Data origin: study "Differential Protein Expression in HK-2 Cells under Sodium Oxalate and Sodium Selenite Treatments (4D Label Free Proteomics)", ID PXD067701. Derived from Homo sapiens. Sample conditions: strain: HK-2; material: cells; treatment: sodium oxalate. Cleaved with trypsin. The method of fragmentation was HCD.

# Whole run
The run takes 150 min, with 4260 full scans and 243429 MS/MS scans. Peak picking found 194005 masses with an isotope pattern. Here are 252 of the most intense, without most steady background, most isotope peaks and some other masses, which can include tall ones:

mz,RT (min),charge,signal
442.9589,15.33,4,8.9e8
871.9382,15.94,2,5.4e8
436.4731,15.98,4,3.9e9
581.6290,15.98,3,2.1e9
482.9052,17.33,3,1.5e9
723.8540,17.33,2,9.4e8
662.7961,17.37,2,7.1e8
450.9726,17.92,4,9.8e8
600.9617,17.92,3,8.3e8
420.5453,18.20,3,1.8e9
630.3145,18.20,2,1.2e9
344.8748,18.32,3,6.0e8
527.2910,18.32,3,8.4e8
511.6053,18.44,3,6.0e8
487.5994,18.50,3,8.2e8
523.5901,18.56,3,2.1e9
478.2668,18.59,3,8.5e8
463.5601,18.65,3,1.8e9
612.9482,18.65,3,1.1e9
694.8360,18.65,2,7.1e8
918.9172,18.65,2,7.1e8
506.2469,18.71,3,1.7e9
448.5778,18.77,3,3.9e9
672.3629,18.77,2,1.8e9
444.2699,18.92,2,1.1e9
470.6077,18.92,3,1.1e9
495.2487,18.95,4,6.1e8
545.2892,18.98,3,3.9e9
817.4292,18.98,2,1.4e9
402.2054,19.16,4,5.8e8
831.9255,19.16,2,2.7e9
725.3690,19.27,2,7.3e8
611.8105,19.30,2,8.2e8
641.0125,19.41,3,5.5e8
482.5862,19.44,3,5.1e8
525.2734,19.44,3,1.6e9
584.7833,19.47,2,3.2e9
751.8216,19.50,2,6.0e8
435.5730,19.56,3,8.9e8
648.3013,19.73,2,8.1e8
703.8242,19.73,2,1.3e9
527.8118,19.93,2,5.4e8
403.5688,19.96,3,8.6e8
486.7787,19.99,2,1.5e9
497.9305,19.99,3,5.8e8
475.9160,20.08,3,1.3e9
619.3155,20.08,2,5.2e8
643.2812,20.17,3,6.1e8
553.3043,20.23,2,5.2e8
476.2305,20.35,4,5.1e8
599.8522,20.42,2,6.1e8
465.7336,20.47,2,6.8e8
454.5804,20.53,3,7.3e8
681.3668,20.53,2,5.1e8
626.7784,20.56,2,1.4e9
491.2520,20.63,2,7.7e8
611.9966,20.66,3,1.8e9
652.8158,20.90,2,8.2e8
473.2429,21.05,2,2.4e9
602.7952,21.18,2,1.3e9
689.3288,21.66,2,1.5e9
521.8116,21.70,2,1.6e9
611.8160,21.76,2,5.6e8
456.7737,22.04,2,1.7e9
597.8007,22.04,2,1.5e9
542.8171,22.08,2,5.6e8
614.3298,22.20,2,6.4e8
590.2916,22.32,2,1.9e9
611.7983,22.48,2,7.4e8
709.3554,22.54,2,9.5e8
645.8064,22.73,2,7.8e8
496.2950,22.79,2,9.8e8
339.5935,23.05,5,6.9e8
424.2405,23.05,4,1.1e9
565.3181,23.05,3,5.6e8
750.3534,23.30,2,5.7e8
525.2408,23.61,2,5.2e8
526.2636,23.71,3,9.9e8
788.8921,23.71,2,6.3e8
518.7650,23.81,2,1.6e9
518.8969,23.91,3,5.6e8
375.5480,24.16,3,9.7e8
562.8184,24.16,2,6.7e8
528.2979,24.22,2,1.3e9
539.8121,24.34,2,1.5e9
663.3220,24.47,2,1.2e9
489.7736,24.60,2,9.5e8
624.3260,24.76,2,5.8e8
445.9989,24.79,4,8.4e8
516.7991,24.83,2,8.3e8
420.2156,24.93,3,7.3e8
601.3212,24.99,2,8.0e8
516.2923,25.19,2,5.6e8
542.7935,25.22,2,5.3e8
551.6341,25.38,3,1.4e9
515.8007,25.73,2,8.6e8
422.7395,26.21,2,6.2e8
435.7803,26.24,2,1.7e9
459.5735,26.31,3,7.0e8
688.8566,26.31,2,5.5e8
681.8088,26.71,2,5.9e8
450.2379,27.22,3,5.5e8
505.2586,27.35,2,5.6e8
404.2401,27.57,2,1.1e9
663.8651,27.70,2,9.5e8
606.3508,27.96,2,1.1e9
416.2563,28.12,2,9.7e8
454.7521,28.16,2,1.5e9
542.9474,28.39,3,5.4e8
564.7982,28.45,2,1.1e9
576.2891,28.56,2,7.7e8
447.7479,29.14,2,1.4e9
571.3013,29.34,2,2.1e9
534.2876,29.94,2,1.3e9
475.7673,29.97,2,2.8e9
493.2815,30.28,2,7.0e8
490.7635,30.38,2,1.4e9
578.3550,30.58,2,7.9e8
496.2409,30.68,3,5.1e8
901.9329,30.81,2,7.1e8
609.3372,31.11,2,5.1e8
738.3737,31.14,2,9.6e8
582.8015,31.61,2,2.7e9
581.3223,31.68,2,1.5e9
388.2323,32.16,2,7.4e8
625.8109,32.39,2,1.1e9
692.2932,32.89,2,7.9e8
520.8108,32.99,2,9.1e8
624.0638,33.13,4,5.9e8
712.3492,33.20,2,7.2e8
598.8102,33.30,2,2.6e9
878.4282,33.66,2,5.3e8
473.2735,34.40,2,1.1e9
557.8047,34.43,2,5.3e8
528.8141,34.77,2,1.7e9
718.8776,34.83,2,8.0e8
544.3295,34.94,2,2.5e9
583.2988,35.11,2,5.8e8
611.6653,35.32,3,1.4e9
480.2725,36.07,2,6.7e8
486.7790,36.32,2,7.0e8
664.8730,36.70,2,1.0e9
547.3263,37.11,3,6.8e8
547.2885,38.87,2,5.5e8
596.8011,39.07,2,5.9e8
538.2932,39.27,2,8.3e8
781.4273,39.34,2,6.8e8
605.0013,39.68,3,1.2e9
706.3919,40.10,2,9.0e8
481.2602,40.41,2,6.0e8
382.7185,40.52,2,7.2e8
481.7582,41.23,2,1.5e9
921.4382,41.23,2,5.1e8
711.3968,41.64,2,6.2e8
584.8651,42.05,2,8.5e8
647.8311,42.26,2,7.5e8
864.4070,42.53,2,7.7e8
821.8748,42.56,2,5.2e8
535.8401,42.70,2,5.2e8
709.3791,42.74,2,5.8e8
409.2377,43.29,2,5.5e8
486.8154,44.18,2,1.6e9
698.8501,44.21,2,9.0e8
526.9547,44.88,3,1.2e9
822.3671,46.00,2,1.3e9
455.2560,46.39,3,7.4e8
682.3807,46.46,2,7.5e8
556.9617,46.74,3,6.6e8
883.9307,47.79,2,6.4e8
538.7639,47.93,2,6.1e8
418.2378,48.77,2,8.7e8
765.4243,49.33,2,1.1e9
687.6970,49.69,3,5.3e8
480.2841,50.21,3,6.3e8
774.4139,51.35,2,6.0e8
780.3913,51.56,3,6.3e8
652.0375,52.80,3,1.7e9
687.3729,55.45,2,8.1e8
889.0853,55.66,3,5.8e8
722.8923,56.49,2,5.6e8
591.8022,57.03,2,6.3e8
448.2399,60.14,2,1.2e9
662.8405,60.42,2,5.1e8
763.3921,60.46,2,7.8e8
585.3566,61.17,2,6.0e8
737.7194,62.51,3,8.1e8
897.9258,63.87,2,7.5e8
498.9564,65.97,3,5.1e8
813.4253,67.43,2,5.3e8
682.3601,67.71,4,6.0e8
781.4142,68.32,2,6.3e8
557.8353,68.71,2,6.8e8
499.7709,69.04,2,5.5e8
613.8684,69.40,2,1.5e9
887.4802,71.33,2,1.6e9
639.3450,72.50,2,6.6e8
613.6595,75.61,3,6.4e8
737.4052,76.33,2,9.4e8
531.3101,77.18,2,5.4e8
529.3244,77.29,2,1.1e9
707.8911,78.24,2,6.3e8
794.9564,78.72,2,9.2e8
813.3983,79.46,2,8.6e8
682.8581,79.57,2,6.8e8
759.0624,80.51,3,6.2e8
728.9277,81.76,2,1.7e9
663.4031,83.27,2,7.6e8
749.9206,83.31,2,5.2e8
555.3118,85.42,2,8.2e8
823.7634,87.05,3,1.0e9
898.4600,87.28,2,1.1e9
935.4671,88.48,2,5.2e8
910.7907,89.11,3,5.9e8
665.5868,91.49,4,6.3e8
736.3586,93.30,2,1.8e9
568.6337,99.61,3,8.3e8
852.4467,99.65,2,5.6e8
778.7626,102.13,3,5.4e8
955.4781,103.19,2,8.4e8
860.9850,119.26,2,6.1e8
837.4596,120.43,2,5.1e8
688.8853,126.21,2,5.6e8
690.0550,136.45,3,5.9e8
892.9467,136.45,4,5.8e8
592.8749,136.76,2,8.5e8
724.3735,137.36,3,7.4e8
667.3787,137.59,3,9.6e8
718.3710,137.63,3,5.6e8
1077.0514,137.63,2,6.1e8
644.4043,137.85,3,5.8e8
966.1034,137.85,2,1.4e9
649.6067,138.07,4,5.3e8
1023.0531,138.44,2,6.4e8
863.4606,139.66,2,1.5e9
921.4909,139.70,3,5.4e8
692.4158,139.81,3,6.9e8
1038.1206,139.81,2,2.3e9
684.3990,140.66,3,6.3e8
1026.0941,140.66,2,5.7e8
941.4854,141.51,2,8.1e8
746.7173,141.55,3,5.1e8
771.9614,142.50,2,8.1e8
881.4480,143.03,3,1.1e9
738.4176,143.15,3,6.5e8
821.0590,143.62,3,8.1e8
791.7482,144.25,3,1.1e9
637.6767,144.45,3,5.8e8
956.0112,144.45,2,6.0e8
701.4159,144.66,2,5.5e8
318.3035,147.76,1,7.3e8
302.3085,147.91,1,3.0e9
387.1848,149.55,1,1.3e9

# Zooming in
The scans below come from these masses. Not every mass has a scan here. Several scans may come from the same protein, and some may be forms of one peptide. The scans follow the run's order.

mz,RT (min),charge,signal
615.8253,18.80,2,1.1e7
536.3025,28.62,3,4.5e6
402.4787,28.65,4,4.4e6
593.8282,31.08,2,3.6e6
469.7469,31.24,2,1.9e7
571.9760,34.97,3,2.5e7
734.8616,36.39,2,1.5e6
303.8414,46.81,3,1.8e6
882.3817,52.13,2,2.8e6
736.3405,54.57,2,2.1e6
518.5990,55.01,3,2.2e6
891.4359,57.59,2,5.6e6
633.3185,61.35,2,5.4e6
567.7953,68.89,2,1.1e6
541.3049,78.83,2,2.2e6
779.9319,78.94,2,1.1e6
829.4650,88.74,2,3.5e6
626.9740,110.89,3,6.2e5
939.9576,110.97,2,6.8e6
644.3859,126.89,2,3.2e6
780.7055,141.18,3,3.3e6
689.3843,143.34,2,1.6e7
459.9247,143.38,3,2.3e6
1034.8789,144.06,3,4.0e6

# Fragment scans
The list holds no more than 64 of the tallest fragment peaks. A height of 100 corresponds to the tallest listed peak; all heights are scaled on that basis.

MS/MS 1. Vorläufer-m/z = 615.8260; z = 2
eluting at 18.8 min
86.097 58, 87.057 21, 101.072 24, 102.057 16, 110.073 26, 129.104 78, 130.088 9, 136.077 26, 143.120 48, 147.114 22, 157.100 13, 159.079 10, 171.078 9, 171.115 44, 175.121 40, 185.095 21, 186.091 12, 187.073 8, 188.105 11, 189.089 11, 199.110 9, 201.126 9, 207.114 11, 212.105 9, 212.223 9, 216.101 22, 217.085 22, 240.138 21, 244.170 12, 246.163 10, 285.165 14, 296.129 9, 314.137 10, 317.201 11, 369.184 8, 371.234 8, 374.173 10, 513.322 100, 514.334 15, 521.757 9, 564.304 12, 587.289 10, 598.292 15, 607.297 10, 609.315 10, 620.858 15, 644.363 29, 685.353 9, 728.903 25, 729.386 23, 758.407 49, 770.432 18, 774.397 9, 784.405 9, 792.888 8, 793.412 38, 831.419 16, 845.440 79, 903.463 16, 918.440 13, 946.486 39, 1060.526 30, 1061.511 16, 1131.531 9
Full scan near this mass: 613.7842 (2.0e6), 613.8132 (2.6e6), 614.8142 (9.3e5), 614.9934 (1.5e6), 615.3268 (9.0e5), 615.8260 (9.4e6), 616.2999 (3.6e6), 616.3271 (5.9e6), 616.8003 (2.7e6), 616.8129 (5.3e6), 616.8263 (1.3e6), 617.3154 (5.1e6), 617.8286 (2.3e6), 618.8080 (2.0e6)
Fragment matches: 87.057 imm(N); 143.120 a2; 171.115 b2; 175.121 y1; 246.163 y2; 317.201 y3; 369.184 b4-NH3; 374.173 internal-ANTS; 513.322 y5; 587.289 b6; 644.363 y6; 758.407 y7; 845.440 y8; 946.486 y9; 1060.526 y10
Plausible peptides: {"VANTSNMPVAAR": 0.99}
Protein: V-type proton ATPase catalytic subunit A (ATP6V1A, P38606)

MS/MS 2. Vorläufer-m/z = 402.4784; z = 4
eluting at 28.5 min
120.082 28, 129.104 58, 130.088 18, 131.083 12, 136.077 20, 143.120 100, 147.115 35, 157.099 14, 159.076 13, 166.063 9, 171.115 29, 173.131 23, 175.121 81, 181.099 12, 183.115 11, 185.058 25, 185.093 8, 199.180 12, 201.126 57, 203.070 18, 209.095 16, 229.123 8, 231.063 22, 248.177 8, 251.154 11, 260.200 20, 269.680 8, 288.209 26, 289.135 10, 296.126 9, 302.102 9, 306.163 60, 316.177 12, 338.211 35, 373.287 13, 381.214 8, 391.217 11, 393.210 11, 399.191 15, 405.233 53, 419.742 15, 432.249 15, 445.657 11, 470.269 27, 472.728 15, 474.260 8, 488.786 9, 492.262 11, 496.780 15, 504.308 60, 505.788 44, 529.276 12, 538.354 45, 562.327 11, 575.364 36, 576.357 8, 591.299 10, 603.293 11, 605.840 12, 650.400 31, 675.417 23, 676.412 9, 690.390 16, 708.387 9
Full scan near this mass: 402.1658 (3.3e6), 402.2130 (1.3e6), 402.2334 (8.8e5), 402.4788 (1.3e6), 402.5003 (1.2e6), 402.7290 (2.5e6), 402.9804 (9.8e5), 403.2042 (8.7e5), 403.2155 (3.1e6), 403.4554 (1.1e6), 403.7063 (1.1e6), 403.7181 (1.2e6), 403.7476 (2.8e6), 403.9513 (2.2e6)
Fragment matches: 136.077 imm(Y); 143.120 a2; 171.115 b2; 175.121 y1; 269.680 y4^2; 288.209 y2; 338.211 y5^2; 419.742 y6^2; 470.269 y7^2; 496.780 y8-H2O^2; 505.788 y8^2; 538.354 y4; 562.327 y9^2; 605.840 y10^2; 675.417 y5
Plausible peptides: {"GIEPSLATYHHIIR": 0.99}
Protein: Small ribosomal subunit protein mS39 (PTCD3, Q96EY7)

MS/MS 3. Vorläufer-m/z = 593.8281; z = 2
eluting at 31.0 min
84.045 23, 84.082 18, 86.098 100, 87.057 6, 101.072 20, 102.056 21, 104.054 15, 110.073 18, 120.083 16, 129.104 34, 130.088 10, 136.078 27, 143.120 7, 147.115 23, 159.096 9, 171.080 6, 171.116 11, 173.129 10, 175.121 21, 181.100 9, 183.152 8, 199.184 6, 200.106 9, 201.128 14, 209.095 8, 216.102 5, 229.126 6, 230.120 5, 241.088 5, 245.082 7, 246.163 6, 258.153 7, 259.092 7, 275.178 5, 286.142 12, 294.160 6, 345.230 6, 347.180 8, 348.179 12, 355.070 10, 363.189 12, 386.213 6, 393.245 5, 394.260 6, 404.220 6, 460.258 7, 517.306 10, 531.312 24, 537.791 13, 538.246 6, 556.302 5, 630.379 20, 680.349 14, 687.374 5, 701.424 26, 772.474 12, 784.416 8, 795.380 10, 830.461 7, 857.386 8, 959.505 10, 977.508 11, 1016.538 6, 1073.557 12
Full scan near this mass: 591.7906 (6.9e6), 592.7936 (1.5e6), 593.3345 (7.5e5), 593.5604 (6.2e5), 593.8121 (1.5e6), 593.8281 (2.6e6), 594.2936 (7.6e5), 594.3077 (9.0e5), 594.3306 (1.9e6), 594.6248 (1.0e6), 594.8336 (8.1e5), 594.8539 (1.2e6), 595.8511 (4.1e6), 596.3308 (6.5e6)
Fragment matches: 84.045 imm(E-H2O); 84.082 imm(K-NH3); 86.098 imm(L/I); 101.072 imm(Q); 102.056 imm(E); 129.104 y1-H2O; 130.088 y1-NH3; 143.120 a2; 147.115 y1; 171.116 b2; 258.153 a3; 275.178 y2; 286.142 b3; 386.213 y3-H2O; 404.220 y3; 517.306 y4; 630.379 y5; 701.424 y6; 772.474 y7; 1016.538 y9; 1073.557 y10
Plausible peptides: {"LGDEAALLEQK": 0.99}
Protein: Nuclear pore complex protein Nup85 (NUP85, Q9BW27)

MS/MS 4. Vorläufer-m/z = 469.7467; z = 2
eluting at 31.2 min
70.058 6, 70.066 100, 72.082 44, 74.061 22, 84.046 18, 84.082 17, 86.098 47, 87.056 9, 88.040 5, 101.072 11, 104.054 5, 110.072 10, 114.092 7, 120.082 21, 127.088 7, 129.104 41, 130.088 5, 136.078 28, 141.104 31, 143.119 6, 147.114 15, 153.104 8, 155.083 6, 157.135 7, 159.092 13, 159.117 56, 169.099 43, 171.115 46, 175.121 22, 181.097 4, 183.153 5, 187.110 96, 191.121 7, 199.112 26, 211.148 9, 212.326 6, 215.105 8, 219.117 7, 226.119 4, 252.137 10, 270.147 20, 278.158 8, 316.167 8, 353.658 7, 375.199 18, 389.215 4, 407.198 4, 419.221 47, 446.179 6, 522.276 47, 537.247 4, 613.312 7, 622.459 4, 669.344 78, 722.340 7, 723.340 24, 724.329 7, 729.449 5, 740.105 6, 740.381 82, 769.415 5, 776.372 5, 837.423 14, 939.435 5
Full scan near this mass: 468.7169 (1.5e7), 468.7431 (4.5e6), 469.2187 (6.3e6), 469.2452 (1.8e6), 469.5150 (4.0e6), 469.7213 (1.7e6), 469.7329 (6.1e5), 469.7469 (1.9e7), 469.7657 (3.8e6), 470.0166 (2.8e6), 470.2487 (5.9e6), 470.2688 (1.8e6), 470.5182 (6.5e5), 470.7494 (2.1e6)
Fragment matches: 70.066 imm(P); 74.061 a1; 84.046 imm(E-H2O); 120.082 imm(F); 141.104 internal-PA-CO; 169.099 internal-PA; 171.115 a2; 175.121 y1; 181.097 b2-H2O; 191.121 internal-AF-CO; 199.112 b2; 219.117 internal-AF; 252.137 b3-H2O; 270.147 b3; 316.167 internal-PAF; 375.199 y3; 419.221 y7^2; 522.276 y4; 669.344 y5; 740.381 y6; 837.423 y7
Plausible peptides: {"TPAFFAER": 0.99}
Protein: Annexin A11 (ANXA11, P50995)

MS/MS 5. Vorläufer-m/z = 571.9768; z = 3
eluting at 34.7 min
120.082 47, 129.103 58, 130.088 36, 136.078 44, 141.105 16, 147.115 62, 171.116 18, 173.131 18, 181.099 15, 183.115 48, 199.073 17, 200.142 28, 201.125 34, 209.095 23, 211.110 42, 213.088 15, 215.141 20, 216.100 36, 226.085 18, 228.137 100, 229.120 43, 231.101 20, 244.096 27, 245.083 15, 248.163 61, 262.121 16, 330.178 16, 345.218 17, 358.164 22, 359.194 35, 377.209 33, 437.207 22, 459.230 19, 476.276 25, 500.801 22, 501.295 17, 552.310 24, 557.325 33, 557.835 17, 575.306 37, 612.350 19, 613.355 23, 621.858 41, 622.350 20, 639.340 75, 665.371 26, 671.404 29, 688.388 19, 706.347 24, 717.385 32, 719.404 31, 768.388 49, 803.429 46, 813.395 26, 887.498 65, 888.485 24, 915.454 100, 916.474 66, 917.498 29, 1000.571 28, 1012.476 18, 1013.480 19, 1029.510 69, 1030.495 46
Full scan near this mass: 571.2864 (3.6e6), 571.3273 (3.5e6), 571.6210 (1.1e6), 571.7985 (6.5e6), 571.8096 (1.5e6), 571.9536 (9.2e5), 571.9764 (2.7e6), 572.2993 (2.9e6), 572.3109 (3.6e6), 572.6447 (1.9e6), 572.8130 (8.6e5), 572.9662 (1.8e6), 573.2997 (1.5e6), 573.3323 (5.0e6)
Fragment matches: 120.082 imm(F); 129.103 y1-H2O; 130.088 y1-NH3; 147.115 y1; 216.100 a2; 226.085 b2-H2O; 244.096 b2; 500.801 y8^2; 622.350 y10^2; 887.498 y7; 1000.571 y8
Plausible peptides: {"ENRAQDLHLFETLK": 0.35}
Protein: NBAS subunit of NRZ tethering complex (NBAS, A2RRP1), if the peptide is right

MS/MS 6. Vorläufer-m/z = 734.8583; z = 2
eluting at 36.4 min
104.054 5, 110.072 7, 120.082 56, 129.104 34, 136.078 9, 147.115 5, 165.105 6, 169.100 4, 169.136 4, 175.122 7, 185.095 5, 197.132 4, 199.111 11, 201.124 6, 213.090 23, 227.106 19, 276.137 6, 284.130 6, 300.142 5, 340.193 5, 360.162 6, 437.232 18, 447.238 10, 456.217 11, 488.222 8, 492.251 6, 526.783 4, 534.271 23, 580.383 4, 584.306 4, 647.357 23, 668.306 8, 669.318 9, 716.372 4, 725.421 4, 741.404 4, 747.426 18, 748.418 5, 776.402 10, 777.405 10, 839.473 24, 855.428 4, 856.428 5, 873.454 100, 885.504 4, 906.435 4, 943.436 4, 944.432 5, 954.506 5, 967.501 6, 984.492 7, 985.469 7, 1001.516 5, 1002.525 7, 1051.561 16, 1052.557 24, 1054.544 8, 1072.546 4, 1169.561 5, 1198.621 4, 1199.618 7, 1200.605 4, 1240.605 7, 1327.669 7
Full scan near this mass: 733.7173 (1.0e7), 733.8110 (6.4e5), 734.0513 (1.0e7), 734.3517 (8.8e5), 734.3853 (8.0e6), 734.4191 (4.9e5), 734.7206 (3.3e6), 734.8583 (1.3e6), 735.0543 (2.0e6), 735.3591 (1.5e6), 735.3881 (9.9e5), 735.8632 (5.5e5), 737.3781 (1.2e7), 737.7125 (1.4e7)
Fragment matches: 104.054 imm(M); 136.078 imm(Y); 175.122 y1; 300.142 b3; 447.238 y8-NH3^2; 669.318 y13^2; 747.426 y7; 967.501 y9; 1054.544 y10; 1169.561 y11; 1240.605 y12
Plausible peptides: {"MPADSGYPAYLGAR": 0.90}
Protein: V-type proton ATPase catalytic subunit A (ATP6V1A, P38606)

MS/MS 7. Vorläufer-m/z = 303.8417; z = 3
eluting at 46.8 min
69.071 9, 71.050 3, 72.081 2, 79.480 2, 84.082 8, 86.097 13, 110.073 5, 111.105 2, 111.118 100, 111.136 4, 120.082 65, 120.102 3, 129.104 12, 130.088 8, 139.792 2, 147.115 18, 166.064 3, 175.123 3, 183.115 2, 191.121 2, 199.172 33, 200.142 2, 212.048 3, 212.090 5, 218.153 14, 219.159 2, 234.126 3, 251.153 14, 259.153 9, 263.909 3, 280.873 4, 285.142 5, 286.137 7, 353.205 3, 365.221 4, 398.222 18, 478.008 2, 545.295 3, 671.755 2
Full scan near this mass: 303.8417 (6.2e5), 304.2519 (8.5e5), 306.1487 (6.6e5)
Fragment matches: 84.082 imm(K-NH3); 86.097 imm(L/I); 110.073 imm(H); 120.082 imm(F); 129.104 y1-H2O; 130.088 y1-NH3; 147.115 y1; 183.115 y3^2; 200.142 y2-H2O; 218.153 y2; 251.153 b2; 365.221 y3; 398.222 b3; 545.295 b4
Plausible peptides: {"IHFFFAK": 0.98}
Protein: Antithrombin-III (SERPINC1, P41361, Bos taurus), a common contaminant

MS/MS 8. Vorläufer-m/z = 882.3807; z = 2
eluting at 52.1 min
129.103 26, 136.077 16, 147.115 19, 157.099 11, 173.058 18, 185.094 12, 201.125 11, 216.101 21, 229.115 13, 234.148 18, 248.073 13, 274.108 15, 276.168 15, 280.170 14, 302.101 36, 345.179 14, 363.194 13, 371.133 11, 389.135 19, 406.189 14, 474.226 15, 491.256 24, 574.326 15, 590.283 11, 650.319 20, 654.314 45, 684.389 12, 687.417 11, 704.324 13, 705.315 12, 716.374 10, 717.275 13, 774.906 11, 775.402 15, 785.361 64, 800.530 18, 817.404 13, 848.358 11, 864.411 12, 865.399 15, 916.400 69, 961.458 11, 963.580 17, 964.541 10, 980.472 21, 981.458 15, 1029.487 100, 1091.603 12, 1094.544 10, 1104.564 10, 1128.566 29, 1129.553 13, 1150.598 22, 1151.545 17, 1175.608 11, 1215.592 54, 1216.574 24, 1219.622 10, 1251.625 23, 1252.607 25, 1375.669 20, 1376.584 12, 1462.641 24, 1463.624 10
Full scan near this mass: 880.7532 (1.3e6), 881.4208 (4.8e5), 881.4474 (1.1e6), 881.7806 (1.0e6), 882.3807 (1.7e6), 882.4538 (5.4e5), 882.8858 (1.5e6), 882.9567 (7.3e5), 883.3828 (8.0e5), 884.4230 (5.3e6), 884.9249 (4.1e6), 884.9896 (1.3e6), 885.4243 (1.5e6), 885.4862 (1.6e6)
Fragment matches: 129.103 y1-H2O; 136.077 imm(Y); 147.115 y1; 173.058 b2; 234.148 y2; 248.073 internal-SC[Carbamidomethyl]; 274.108 a3; 302.101 b3; 345.179 y3-H2O; 363.194 y3; 389.135 b4; 474.226 y4-NH3; 491.256 y4; 654.314 y5; 785.361 y6; 848.358 b8; 916.400 y7; 1029.487 y8; 1128.566 y9; 1215.592 y10; 1462.641 y12
Plausible peptides: {"DGESC[Carbamidomethyl]SVLMMYQESK": 0.99}
Protein: Antithrombin-III (SERPINC1, P41361, Bos taurus), a common contaminant

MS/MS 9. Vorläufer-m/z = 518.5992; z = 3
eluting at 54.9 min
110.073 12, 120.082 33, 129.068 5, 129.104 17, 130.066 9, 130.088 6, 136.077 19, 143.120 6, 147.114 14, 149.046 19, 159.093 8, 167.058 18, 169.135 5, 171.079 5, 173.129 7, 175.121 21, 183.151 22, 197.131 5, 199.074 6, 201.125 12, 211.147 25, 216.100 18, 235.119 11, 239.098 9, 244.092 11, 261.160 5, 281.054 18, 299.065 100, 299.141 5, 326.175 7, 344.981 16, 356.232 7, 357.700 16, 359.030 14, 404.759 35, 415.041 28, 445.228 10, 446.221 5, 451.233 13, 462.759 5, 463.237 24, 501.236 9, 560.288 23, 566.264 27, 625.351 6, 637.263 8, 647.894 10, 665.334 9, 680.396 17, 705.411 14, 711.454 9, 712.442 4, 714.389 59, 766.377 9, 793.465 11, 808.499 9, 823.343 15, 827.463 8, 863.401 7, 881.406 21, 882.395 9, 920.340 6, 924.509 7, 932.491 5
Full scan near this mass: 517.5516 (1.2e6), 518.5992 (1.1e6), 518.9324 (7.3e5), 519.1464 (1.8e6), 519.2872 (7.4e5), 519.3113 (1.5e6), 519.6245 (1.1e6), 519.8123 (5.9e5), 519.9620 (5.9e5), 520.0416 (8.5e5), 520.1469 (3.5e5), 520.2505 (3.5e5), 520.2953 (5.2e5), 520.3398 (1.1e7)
Fragment matches: 110.073 imm(H); 120.082 imm(F); 175.121 y1; 235.119 b2; 326.175 internal-PLD; 445.228 b8^2; 451.233 y3; 463.237 b4; 560.288 b5; 566.264 y4; 665.334 y5; 766.377 y6; 863.401 y7-H2O; 881.406 y7
Plausible peptides: {"HPLDPIDTVDFER": 0.99}
Protein: Glutamine--tRNA ligase (QARS1, P47897)

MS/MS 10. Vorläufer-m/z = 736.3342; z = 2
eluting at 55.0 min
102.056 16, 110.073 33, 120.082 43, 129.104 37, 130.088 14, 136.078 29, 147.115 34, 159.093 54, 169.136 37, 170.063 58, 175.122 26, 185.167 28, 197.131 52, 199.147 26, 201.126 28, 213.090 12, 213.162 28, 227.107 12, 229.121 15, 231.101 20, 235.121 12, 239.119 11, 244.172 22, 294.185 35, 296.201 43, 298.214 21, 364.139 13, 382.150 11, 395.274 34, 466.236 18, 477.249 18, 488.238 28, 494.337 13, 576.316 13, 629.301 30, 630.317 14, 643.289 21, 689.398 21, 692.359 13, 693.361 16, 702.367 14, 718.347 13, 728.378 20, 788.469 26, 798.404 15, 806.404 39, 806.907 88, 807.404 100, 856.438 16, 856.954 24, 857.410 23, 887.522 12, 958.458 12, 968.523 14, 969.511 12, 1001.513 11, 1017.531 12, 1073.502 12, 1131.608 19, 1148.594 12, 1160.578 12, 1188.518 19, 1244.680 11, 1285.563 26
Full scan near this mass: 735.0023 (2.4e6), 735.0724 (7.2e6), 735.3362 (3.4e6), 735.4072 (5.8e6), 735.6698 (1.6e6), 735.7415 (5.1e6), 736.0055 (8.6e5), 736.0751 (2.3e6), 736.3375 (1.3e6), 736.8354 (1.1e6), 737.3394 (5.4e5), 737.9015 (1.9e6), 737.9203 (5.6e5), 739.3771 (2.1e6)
Fragment matches: 102.056 imm(E); 120.082 imm(F); 129.104 y1-H2O; 130.088 y1-NH3; 136.078 imm(Y); 147.115 y1; 159.093 imm(W); 294.185 y2; 466.236 y4; 629.301 y5; 643.289 y11^2; 728.378 y6; 857.410 y7; 958.458 y8; 1073.502 y9; 1188.518 y10; 1285.563 y11
Plausible peptides: {"WPDDTEVYGDFK": 0.99}
Protein: Receptor-type tyrosine-protein phosphatase kappa (PTPRK, Q15262)

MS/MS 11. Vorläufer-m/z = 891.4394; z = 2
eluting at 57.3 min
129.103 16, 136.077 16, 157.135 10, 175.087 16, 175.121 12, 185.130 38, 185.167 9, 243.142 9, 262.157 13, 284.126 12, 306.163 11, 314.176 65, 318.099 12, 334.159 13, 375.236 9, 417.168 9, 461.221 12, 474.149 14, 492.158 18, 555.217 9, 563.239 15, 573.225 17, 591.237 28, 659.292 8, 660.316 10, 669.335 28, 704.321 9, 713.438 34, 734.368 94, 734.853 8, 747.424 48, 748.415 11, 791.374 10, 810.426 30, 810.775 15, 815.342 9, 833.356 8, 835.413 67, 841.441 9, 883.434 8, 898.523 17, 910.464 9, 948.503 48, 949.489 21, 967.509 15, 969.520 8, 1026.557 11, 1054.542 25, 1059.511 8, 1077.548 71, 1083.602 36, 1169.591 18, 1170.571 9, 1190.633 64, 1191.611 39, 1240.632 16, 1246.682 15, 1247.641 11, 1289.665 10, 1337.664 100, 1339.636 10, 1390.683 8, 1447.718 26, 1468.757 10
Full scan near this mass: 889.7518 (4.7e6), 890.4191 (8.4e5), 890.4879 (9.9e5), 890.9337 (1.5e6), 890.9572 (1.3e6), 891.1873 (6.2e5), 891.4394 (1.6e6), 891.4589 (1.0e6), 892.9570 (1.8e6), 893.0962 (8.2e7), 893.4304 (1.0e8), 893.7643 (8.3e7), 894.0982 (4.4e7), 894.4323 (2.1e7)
Compared with scan 6, this peptide measures about 313.16 Da heavier. Shared peaks include that scan's y1, y7, y9 and y10.
Fragment matches: 136.077 imm(Y); 157.135 a2; 175.121 y1; 185.130 b2; 284.126 internal-PAD; 314.176 b3; 669.335 y13^2; 734.853 y14^2; 747.424 y7; 967.509 y9; 1054.542 y10; 1337.664 y13
Plausible peptides: {"LAEMPADSGYPAYLGAR": 0.99}
Protein: V-type proton ATPase catalytic subunit A (ATP6V1A, P38606)

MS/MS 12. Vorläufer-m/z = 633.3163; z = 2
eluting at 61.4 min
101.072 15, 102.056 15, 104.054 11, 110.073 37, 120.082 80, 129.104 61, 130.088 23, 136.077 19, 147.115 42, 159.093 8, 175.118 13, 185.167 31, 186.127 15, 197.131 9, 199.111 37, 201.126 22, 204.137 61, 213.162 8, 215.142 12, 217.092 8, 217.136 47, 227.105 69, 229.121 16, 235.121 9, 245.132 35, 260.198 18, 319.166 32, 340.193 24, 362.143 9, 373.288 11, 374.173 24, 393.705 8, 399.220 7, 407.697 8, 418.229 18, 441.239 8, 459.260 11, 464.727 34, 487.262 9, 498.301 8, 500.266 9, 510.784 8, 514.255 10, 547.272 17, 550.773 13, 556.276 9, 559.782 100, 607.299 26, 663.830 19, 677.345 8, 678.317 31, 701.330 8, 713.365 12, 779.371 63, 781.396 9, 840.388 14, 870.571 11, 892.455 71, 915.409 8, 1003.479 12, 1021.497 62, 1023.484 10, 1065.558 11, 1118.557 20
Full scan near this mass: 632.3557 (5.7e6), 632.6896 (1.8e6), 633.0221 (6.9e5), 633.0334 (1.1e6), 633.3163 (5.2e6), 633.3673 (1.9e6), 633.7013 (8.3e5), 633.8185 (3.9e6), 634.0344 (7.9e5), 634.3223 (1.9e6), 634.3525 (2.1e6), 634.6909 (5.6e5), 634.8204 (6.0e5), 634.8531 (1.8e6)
Fragment matches: 102.056 imm(E); 104.054 imm(M); 120.082 imm(F); 129.104 y1-H2O; 130.088 y1-NH3; 147.115 y1; 186.127 y2-H2O; 197.131 internal-LT-H2O; 199.111 internal-PE-CO; 201.126 internal-EV-CO; 204.137 y2; 215.142 internal-LT; 217.136 a2; 227.105 internal-PE; 229.121 internal-EV; 245.132 b2; 319.166 y3; 340.193 internal-PEL; 362.143 internal-TME; 374.173 b3; 418.229 y4; 441.239 internal-PELT; 487.262 b4; 547.272 y5; 550.773 y10-H2O^2; 559.782 y10^2; 678.317 y6; 701.330 internal-PELTME; 779.371 y7; 892.455 y8; 1003.479 y9-H2O; 1021.497 y9; 1118.557 y10
Plausible peptides: {"FPELTMEVDGK": 0.99}
Protein: V-type proton ATPase catalytic subunit A (ATP6V1A, P38606)

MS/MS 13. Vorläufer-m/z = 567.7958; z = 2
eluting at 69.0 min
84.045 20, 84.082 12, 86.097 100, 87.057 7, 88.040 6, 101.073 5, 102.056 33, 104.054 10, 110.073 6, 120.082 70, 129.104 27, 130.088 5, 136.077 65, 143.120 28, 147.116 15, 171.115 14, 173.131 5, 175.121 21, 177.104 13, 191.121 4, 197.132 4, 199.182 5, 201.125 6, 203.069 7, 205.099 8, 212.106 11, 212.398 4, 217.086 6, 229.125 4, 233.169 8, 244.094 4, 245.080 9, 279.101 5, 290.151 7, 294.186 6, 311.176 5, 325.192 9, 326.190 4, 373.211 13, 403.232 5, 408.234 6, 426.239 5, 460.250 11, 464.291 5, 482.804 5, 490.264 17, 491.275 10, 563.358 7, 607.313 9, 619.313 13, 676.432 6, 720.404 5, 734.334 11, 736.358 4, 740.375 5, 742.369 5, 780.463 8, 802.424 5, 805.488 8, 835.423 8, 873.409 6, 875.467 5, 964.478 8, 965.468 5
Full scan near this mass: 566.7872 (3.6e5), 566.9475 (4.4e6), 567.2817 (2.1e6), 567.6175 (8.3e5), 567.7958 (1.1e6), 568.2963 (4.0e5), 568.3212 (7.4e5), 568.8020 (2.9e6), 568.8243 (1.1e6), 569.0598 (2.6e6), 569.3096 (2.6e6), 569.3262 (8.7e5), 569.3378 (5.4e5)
Fragment matches: 84.045 imm(E-H2O); 84.082 imm(K-NH3); 86.097 imm(L/I); 88.040 imm(D); 102.056 imm(E); 120.082 imm(F); 129.104 y1-H2O; 130.088 y1-NH3; 143.120 a2; 147.116 y1; 171.115 b2; 373.211 y3; 460.250 y4; 607.313 y5; 720.404 y6; 835.423 y7; 964.478 y8
Plausible peptides: {"GLEDLFSPEK": 0.95}
Protein: Antithrombin-III (SERPINC1, P41361, Bos taurus), a common contaminant

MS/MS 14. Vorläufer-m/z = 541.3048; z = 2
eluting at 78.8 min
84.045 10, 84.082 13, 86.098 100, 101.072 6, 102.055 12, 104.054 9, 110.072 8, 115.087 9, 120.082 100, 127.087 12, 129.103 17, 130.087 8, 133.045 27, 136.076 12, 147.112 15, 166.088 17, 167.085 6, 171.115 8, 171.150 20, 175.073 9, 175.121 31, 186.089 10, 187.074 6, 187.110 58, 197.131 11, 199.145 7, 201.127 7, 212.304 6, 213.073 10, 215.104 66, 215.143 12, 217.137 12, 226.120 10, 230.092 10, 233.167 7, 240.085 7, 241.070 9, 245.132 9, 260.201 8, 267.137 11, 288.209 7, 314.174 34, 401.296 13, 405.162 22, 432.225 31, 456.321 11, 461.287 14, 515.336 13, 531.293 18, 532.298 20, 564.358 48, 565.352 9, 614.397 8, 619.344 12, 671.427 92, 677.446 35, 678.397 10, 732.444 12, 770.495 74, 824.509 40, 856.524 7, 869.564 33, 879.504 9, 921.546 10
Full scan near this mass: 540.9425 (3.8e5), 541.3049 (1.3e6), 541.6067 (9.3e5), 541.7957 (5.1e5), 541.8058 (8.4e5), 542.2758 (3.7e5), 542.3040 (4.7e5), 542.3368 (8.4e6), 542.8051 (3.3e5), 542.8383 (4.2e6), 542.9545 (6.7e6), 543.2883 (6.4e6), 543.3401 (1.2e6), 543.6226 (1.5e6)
Fragment matches: 86.098 imm(L/I); 120.082 imm(F); 133.045 a1; 136.076 imm(Y); 175.121 y1; 240.085 b2-H2O; 288.209 y2; 401.296 y3; 405.162 b3; 461.287 y7^2; 532.298 parent-H2O^2; 564.358 y4; 677.446 y5; 824.509 y6
Plausible peptides: {"C[Carbamidomethyl]PFIYIIR": 0.99}
Protein: Nuclear pore complex protein Nup85 (NUP85, Q9BW27)

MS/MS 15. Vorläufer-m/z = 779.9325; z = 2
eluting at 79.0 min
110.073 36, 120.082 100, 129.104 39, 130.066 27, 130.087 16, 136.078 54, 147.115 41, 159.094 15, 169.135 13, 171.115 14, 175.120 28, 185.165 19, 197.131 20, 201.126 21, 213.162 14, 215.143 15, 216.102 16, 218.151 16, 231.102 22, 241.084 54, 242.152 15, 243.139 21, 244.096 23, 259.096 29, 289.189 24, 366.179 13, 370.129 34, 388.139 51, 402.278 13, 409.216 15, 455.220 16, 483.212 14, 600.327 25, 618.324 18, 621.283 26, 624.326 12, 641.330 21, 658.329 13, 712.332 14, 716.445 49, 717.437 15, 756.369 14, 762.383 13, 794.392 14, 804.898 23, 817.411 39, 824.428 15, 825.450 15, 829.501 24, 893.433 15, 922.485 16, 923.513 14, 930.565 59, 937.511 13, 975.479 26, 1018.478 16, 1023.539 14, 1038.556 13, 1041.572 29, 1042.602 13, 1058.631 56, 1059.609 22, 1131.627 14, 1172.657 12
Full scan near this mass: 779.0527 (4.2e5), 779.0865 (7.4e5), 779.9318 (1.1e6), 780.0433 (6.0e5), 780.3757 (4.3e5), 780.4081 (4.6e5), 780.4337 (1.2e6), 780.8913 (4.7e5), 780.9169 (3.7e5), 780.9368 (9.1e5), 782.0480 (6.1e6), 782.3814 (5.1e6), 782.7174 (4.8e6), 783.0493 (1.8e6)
Fragment matches: 129.104 y1-H2O; 130.087 y1-NH3; 147.115 y1; 201.126 y2-NH3; 218.151 y2; 231.102 a2; 241.084 b2-H2O; 259.096 b2; 289.189 y3; 370.129 b3-H2O; 388.139 b3; 402.278 y4; 483.212 b4-H2O; 712.332 b6-H2O; 716.445 y7; 829.501 y8; 930.565 y9; 1058.631 y10
Plausible peptides: {"EEEIQTLSQVLAAK": 0.99}
Protein: Tumor protein D52 (TPD52, P55327)

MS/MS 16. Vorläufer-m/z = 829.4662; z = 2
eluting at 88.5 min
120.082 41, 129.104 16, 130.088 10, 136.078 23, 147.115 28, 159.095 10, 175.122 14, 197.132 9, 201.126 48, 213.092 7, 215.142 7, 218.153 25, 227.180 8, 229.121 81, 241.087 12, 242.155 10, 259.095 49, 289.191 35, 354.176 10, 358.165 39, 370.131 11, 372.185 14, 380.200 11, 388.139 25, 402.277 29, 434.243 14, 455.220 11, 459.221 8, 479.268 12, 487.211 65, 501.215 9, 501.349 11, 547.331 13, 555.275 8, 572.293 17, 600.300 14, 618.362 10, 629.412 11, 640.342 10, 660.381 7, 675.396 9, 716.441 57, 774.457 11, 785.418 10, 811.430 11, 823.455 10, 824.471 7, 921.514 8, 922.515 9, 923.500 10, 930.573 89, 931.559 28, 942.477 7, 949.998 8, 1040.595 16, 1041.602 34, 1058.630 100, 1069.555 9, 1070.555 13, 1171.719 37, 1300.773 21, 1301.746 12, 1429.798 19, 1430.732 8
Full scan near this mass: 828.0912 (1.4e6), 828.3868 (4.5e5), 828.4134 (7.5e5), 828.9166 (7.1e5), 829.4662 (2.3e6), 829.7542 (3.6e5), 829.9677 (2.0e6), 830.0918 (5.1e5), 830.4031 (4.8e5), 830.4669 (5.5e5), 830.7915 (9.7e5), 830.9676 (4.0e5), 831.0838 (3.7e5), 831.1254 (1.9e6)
Compared with scan 15, this peptide measures about 99.07 Da heavier. Recurring here: scan 15's y1, y2, y3, y4, y7, y9 and y10. Shifted by that mass: scan 15's b2 to 358.165 (b3 here), b3 to 487.211 (b4 here).
Fragment matches: 129.104 y1-H2O; 130.088 y1-NH3; 147.115 y1; 197.132 internal-TL-H2O; 201.126 a2; 215.142 internal-TL; 218.153 y2; 229.121 b2; 241.087 internal-EE-H2O; 259.095 internal-EE; 289.191 y3; 358.165 b3; 370.131 internal-EEE-H2O; 388.139 internal-EEE; 402.277 y4; 487.211 b4; 501.349 y5; 600.300 b5; 629.412 y6; 716.441 y7; 930.573 y9; 1041.602 y10-NH3; 1058.630 y10; 1171.719 y11; 1300.773 y12; 1429.798 y13
Plausible peptides: {"VEEEIQTLSQVLAAK": 0.99}
Protein: Tumor protein D52 (TPD52, P55327)

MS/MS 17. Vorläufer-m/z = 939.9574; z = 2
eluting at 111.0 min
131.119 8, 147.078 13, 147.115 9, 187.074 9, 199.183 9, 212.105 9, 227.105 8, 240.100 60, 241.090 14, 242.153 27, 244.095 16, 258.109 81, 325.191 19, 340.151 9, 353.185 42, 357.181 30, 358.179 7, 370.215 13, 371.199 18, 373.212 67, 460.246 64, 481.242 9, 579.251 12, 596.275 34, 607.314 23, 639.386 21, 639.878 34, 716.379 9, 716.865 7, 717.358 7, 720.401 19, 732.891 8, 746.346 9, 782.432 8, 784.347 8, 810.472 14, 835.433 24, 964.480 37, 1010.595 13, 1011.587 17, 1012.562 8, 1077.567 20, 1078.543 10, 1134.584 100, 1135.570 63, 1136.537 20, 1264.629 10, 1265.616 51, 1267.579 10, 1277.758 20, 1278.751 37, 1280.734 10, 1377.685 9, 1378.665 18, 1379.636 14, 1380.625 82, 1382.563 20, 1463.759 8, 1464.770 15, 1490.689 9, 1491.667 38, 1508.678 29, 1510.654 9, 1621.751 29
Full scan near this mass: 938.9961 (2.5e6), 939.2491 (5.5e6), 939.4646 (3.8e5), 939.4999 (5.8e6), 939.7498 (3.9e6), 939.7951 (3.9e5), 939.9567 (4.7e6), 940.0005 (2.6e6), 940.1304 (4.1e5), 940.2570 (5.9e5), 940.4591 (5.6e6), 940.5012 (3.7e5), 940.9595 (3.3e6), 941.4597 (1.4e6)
Against scan 13, the neutral mass is about 744.32 Da heavier. Recurring here: scan 13's y1, y3, y4, y5, y6, y7 and y8.
Fragment matches: 147.115 y1; 227.105 internal-PE; 240.100 b2-H2O; 242.153 internal-QL; 244.095 internal-QD; 258.109 b2; 353.185 b3-H2O; 357.181 internal-LQD; 370.215 internal-QLQ; 371.199 b3; 373.212 y3; 460.246 y4; 481.242 b4-H2O; 596.275 b5-H2O; 607.314 y5; 720.401 y6; 746.346 y13-NH3^2; 784.347 b7-H2O; 835.433 y7; 964.480 y8; 1077.567 y9; 1134.584 y10; 1265.616 y11; 1380.625 y12; 1490.689 y13-H2O; 1491.667 y13-NH3; 1508.678 y13; 1621.751 y14
Plausible peptides: {"EQLQDMGLEDLFSPEK": 0.99}
Protein: Antithrombin-III (SERPINC1, P41361, Bos taurus), a common contaminant

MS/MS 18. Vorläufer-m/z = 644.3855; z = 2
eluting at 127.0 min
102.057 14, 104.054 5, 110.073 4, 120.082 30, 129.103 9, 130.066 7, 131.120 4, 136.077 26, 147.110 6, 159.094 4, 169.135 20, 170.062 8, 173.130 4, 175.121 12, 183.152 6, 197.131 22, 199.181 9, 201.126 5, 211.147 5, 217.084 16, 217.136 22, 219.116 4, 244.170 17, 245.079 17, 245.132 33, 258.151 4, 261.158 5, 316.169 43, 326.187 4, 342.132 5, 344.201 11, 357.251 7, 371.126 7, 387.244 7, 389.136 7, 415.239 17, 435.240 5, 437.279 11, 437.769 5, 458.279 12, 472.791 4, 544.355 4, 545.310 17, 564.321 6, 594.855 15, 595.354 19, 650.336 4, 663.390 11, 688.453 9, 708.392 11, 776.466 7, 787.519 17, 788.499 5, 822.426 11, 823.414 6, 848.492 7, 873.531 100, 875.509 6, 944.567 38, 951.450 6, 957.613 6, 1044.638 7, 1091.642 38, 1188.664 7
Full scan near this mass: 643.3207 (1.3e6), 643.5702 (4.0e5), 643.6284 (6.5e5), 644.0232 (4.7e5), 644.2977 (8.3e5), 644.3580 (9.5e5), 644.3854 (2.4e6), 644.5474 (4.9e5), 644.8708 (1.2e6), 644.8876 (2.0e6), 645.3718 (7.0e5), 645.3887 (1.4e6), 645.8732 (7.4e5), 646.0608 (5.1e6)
Fragment matches: 102.057 imm(E); 120.082 imm(F); 169.135 a2; 175.121 y1; 197.131 b2; 316.169 internal-PFA; 326.187 b3-H2O; 344.201 b3; 387.244 a4; 415.239 b4; 472.791 y8^2; 564.321 y4; 594.855 y10^2; 595.354 y10^2 M+1; 663.390 y5; 873.531 y7; 944.567 y8; 1091.642 y9
Plausible peptides: {"VPFAPIVFIER": 0.99}
Protein: Glutamine--tRNA ligase (QARS1, P47897)

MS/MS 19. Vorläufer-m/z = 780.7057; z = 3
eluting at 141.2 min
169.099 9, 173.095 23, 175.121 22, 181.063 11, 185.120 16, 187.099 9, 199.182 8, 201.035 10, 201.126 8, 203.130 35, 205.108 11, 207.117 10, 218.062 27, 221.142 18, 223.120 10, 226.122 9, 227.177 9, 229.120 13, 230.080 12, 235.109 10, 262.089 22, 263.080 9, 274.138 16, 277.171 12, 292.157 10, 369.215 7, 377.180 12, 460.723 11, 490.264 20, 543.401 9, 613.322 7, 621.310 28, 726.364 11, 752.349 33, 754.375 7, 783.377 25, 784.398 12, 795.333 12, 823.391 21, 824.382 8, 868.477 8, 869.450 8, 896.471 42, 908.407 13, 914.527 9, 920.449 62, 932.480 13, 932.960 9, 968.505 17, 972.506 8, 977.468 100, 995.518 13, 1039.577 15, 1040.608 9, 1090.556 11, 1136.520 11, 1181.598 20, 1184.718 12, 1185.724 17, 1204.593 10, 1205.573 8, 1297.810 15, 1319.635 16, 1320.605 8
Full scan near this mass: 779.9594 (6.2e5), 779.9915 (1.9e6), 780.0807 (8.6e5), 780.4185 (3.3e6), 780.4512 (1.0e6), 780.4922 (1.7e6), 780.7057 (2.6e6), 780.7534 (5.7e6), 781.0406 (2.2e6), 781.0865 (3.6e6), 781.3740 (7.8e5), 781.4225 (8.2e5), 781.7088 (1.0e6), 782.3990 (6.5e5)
Fragment matches: 175.121 y1; 218.062 b2; 226.122 internal-GPA; 377.180 y3; 460.723 y8^2; 490.264 y4; 621.310 y5; 752.349 y6; 823.391 y7; 908.407 b8; 920.449 y8; 977.468 y9; 1090.556 y10; 1136.520 b10; 1204.593 y11; 1319.635 y12
Plausible peptides: {"GC[Carbamidomethyl]FSDLDLIDNLGPAMMLSDR": 0.99}
Protein: Nuclear pore complex protein Nup85 (NUP85, Q9BW27)

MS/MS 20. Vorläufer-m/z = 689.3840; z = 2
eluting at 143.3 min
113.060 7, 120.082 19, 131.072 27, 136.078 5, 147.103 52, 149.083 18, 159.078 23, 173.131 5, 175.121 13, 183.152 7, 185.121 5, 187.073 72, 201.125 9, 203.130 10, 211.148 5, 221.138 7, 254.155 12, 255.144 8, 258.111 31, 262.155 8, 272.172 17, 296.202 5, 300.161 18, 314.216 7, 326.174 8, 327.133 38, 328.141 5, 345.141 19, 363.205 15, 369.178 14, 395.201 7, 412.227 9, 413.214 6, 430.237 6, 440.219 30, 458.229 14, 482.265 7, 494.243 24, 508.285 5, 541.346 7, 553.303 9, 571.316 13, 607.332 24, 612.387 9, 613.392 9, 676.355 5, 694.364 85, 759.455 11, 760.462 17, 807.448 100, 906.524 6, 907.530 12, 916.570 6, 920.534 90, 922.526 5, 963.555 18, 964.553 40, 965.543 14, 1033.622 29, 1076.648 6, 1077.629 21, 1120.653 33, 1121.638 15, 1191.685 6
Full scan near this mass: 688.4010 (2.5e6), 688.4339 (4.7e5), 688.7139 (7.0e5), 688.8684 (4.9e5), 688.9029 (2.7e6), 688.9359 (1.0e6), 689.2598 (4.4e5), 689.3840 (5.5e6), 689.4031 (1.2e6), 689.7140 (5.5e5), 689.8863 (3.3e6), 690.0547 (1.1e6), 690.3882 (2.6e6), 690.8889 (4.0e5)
Fragment matches: 159.078 a2; 173.131 internal-SL-CO; 175.121 y1; 187.073 b2; 201.125 internal-SL; 258.111 b3; 262.155 y2; 327.133 b4-H2O; 345.141 b4; 363.205 y3; 430.237 a5; 440.219 b5-H2O; 458.229 b5; 494.243 y4; 553.303 b6-H2O; 571.316 b6; 607.332 y5; 676.355 y6-H2O; 694.364 y6; 807.448 y7; 920.534 y8; 1033.622 y9; 1120.653 y10; 1191.685 y11
Plausible peptides: {"DAASLLLSLMTSR": 0.99}
Protein: Nuclear pore complex protein Nup85 (NUP85, Q9BW27)

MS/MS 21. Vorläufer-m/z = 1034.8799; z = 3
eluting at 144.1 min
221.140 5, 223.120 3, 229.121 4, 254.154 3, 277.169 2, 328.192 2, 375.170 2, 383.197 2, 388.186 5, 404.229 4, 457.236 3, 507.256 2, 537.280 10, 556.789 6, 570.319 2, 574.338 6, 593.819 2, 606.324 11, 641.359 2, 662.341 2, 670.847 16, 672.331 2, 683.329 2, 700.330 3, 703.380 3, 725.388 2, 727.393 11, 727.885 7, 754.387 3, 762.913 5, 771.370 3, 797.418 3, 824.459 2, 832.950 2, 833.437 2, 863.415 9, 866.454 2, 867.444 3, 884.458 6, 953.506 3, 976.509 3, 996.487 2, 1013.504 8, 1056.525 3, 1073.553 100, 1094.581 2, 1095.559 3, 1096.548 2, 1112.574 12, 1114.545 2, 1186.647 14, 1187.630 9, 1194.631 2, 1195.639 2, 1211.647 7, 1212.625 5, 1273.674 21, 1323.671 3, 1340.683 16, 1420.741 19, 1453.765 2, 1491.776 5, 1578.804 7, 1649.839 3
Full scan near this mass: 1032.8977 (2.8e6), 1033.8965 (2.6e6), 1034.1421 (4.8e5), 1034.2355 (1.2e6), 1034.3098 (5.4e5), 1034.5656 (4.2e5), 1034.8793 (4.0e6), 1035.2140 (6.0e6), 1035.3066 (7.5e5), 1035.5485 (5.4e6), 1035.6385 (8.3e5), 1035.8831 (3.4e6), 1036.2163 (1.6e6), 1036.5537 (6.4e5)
Fragment matches: 229.121 internal-EV; 328.192 internal-EVV; 388.186 b4; 404.229 y3; 457.236 internal-EVVE; 537.280 y9^2; 574.338 y5; 593.819 y10^2; 700.330 b7; 703.380 y6; 771.370 b8; 863.415 y7; 866.454 b9-H2O; 884.458 b9; 976.509 y8; 996.487 b10-NH3; 1013.504 b10; 1056.525 y9-NH3; 1073.553 y9; 1095.559 b11-NH3; 1112.574 b11; 1186.647 y10; 1211.647 b12; 1273.674 y11; 1323.671 b13-NH3; 1340.683 b13; 1420.741 y12; 1453.765 b14; 1491.776 y13; 1578.804 y14; 1649.839 y15
Plausible peptides: {"VSNSPSQAIEVVELASAFSLPIC[Carbamidomethyl]EGLTQR": 0.99}
Protein: Small ribosomal subunit protein mS39 (PTCD3, Q96EY7)

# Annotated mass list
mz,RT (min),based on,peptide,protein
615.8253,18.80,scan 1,VANTSNMPVAAR,ATP6V1A
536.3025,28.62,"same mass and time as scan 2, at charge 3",GIEPSLATYHHIIR,PTCD3
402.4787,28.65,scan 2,GIEPSLATYHHIIR,PTCD3
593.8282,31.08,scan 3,LGDEAALLEQK,NUP85
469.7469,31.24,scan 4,TPAFFAER,ANXA11
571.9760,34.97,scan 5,ENRAQDLHLFETLK (only a guess),"NBAS, if the peptide is right"
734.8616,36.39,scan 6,MPADSGYPAYLGAR,ATP6V1A
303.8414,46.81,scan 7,IHFFFAK,"SERPINC1 of Bos taurus, a contaminant"
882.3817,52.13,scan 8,DGESC[Carbamidomethyl]SVLMMYQESK,"SERPINC1 of Bos taurus, a contaminant"
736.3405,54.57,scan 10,WPDDTEVYGDFK,PTPRK
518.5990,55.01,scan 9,HPLDPIDTVDFER,QARS1
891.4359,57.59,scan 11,LAEMPADSGYPAYLGAR,ATP6V1A
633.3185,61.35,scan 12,FPELTMEVDGK,ATP6V1A
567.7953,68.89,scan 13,GLEDLFSPEK,"SERPINC1 of Bos taurus, a contaminant"
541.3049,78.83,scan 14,C[Carbamidomethyl]PFIYIIR,NUP85
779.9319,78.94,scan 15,EEEIQTLSQVLAAK,TPD52
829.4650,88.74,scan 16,VEEEIQTLSQVLAAK,TPD52
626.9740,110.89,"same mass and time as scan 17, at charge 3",EQLQDMGLEDLFSPEK,"SERPINC1 of Bos taurus, a contaminant"
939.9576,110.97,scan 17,EQLQDMGLEDLFSPEK,"SERPINC1 of Bos taurus, a contaminant"
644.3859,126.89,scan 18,VPFAPIVFIER,QARS1
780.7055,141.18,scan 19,GC[Carbamidomethyl]FSDLDLIDNLGPAMMLSDR,NUP85
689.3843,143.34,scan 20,DAASLLLSLMTSR,NUP85
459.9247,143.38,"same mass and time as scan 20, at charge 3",DAASLLLSLMTSR,NUP85
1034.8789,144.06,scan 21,VSNSPSQAIEVVELASAFSLPIC[Carbamidomethyl]EGLTQR,PTCD3

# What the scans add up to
- Scans 1, 6, 11 and 12: 4 peptides of V-type proton ATPase catalytic subunit A (ATP6V1A, P38606). These scans cover residues 291-301, 312-323 and 365-381 of its 617 residues.
- Scans 2 and 21: 2 peptides of Small ribosomal subunit protein mS39 (PTCD3, Q96EY7). These scans cover residues 364-377 and 620-648 of its 689 residues.
- Scans 3, 14, 19 and 20: 4 peptides of Nuclear pore complex protein Nup85 (NUP85, Q9BW27). These scans cover residues 51-58, 288-298, 514-534 and 555-567 of its 656 residues.
- Scans 7, 8, 13 and 17: 4 peptides of Antithrombin-III (SERPINC1, P41361, Bos taurus), a common contaminant. These scans cover residues 152-158, 276-290 and 366-381 of its 465 residues.
- Scans 9 and 18: 2 peptides of Glutamine--tRNA ligase (QARS1, P47897). These scans cover residues 97-109 and 606-616 of its 775 residues.
- Scans 15 and 16: 2 peptides of Tumor protein D52 (TPD52, P55327). These scans cover residues 86-100 of its 224 residues.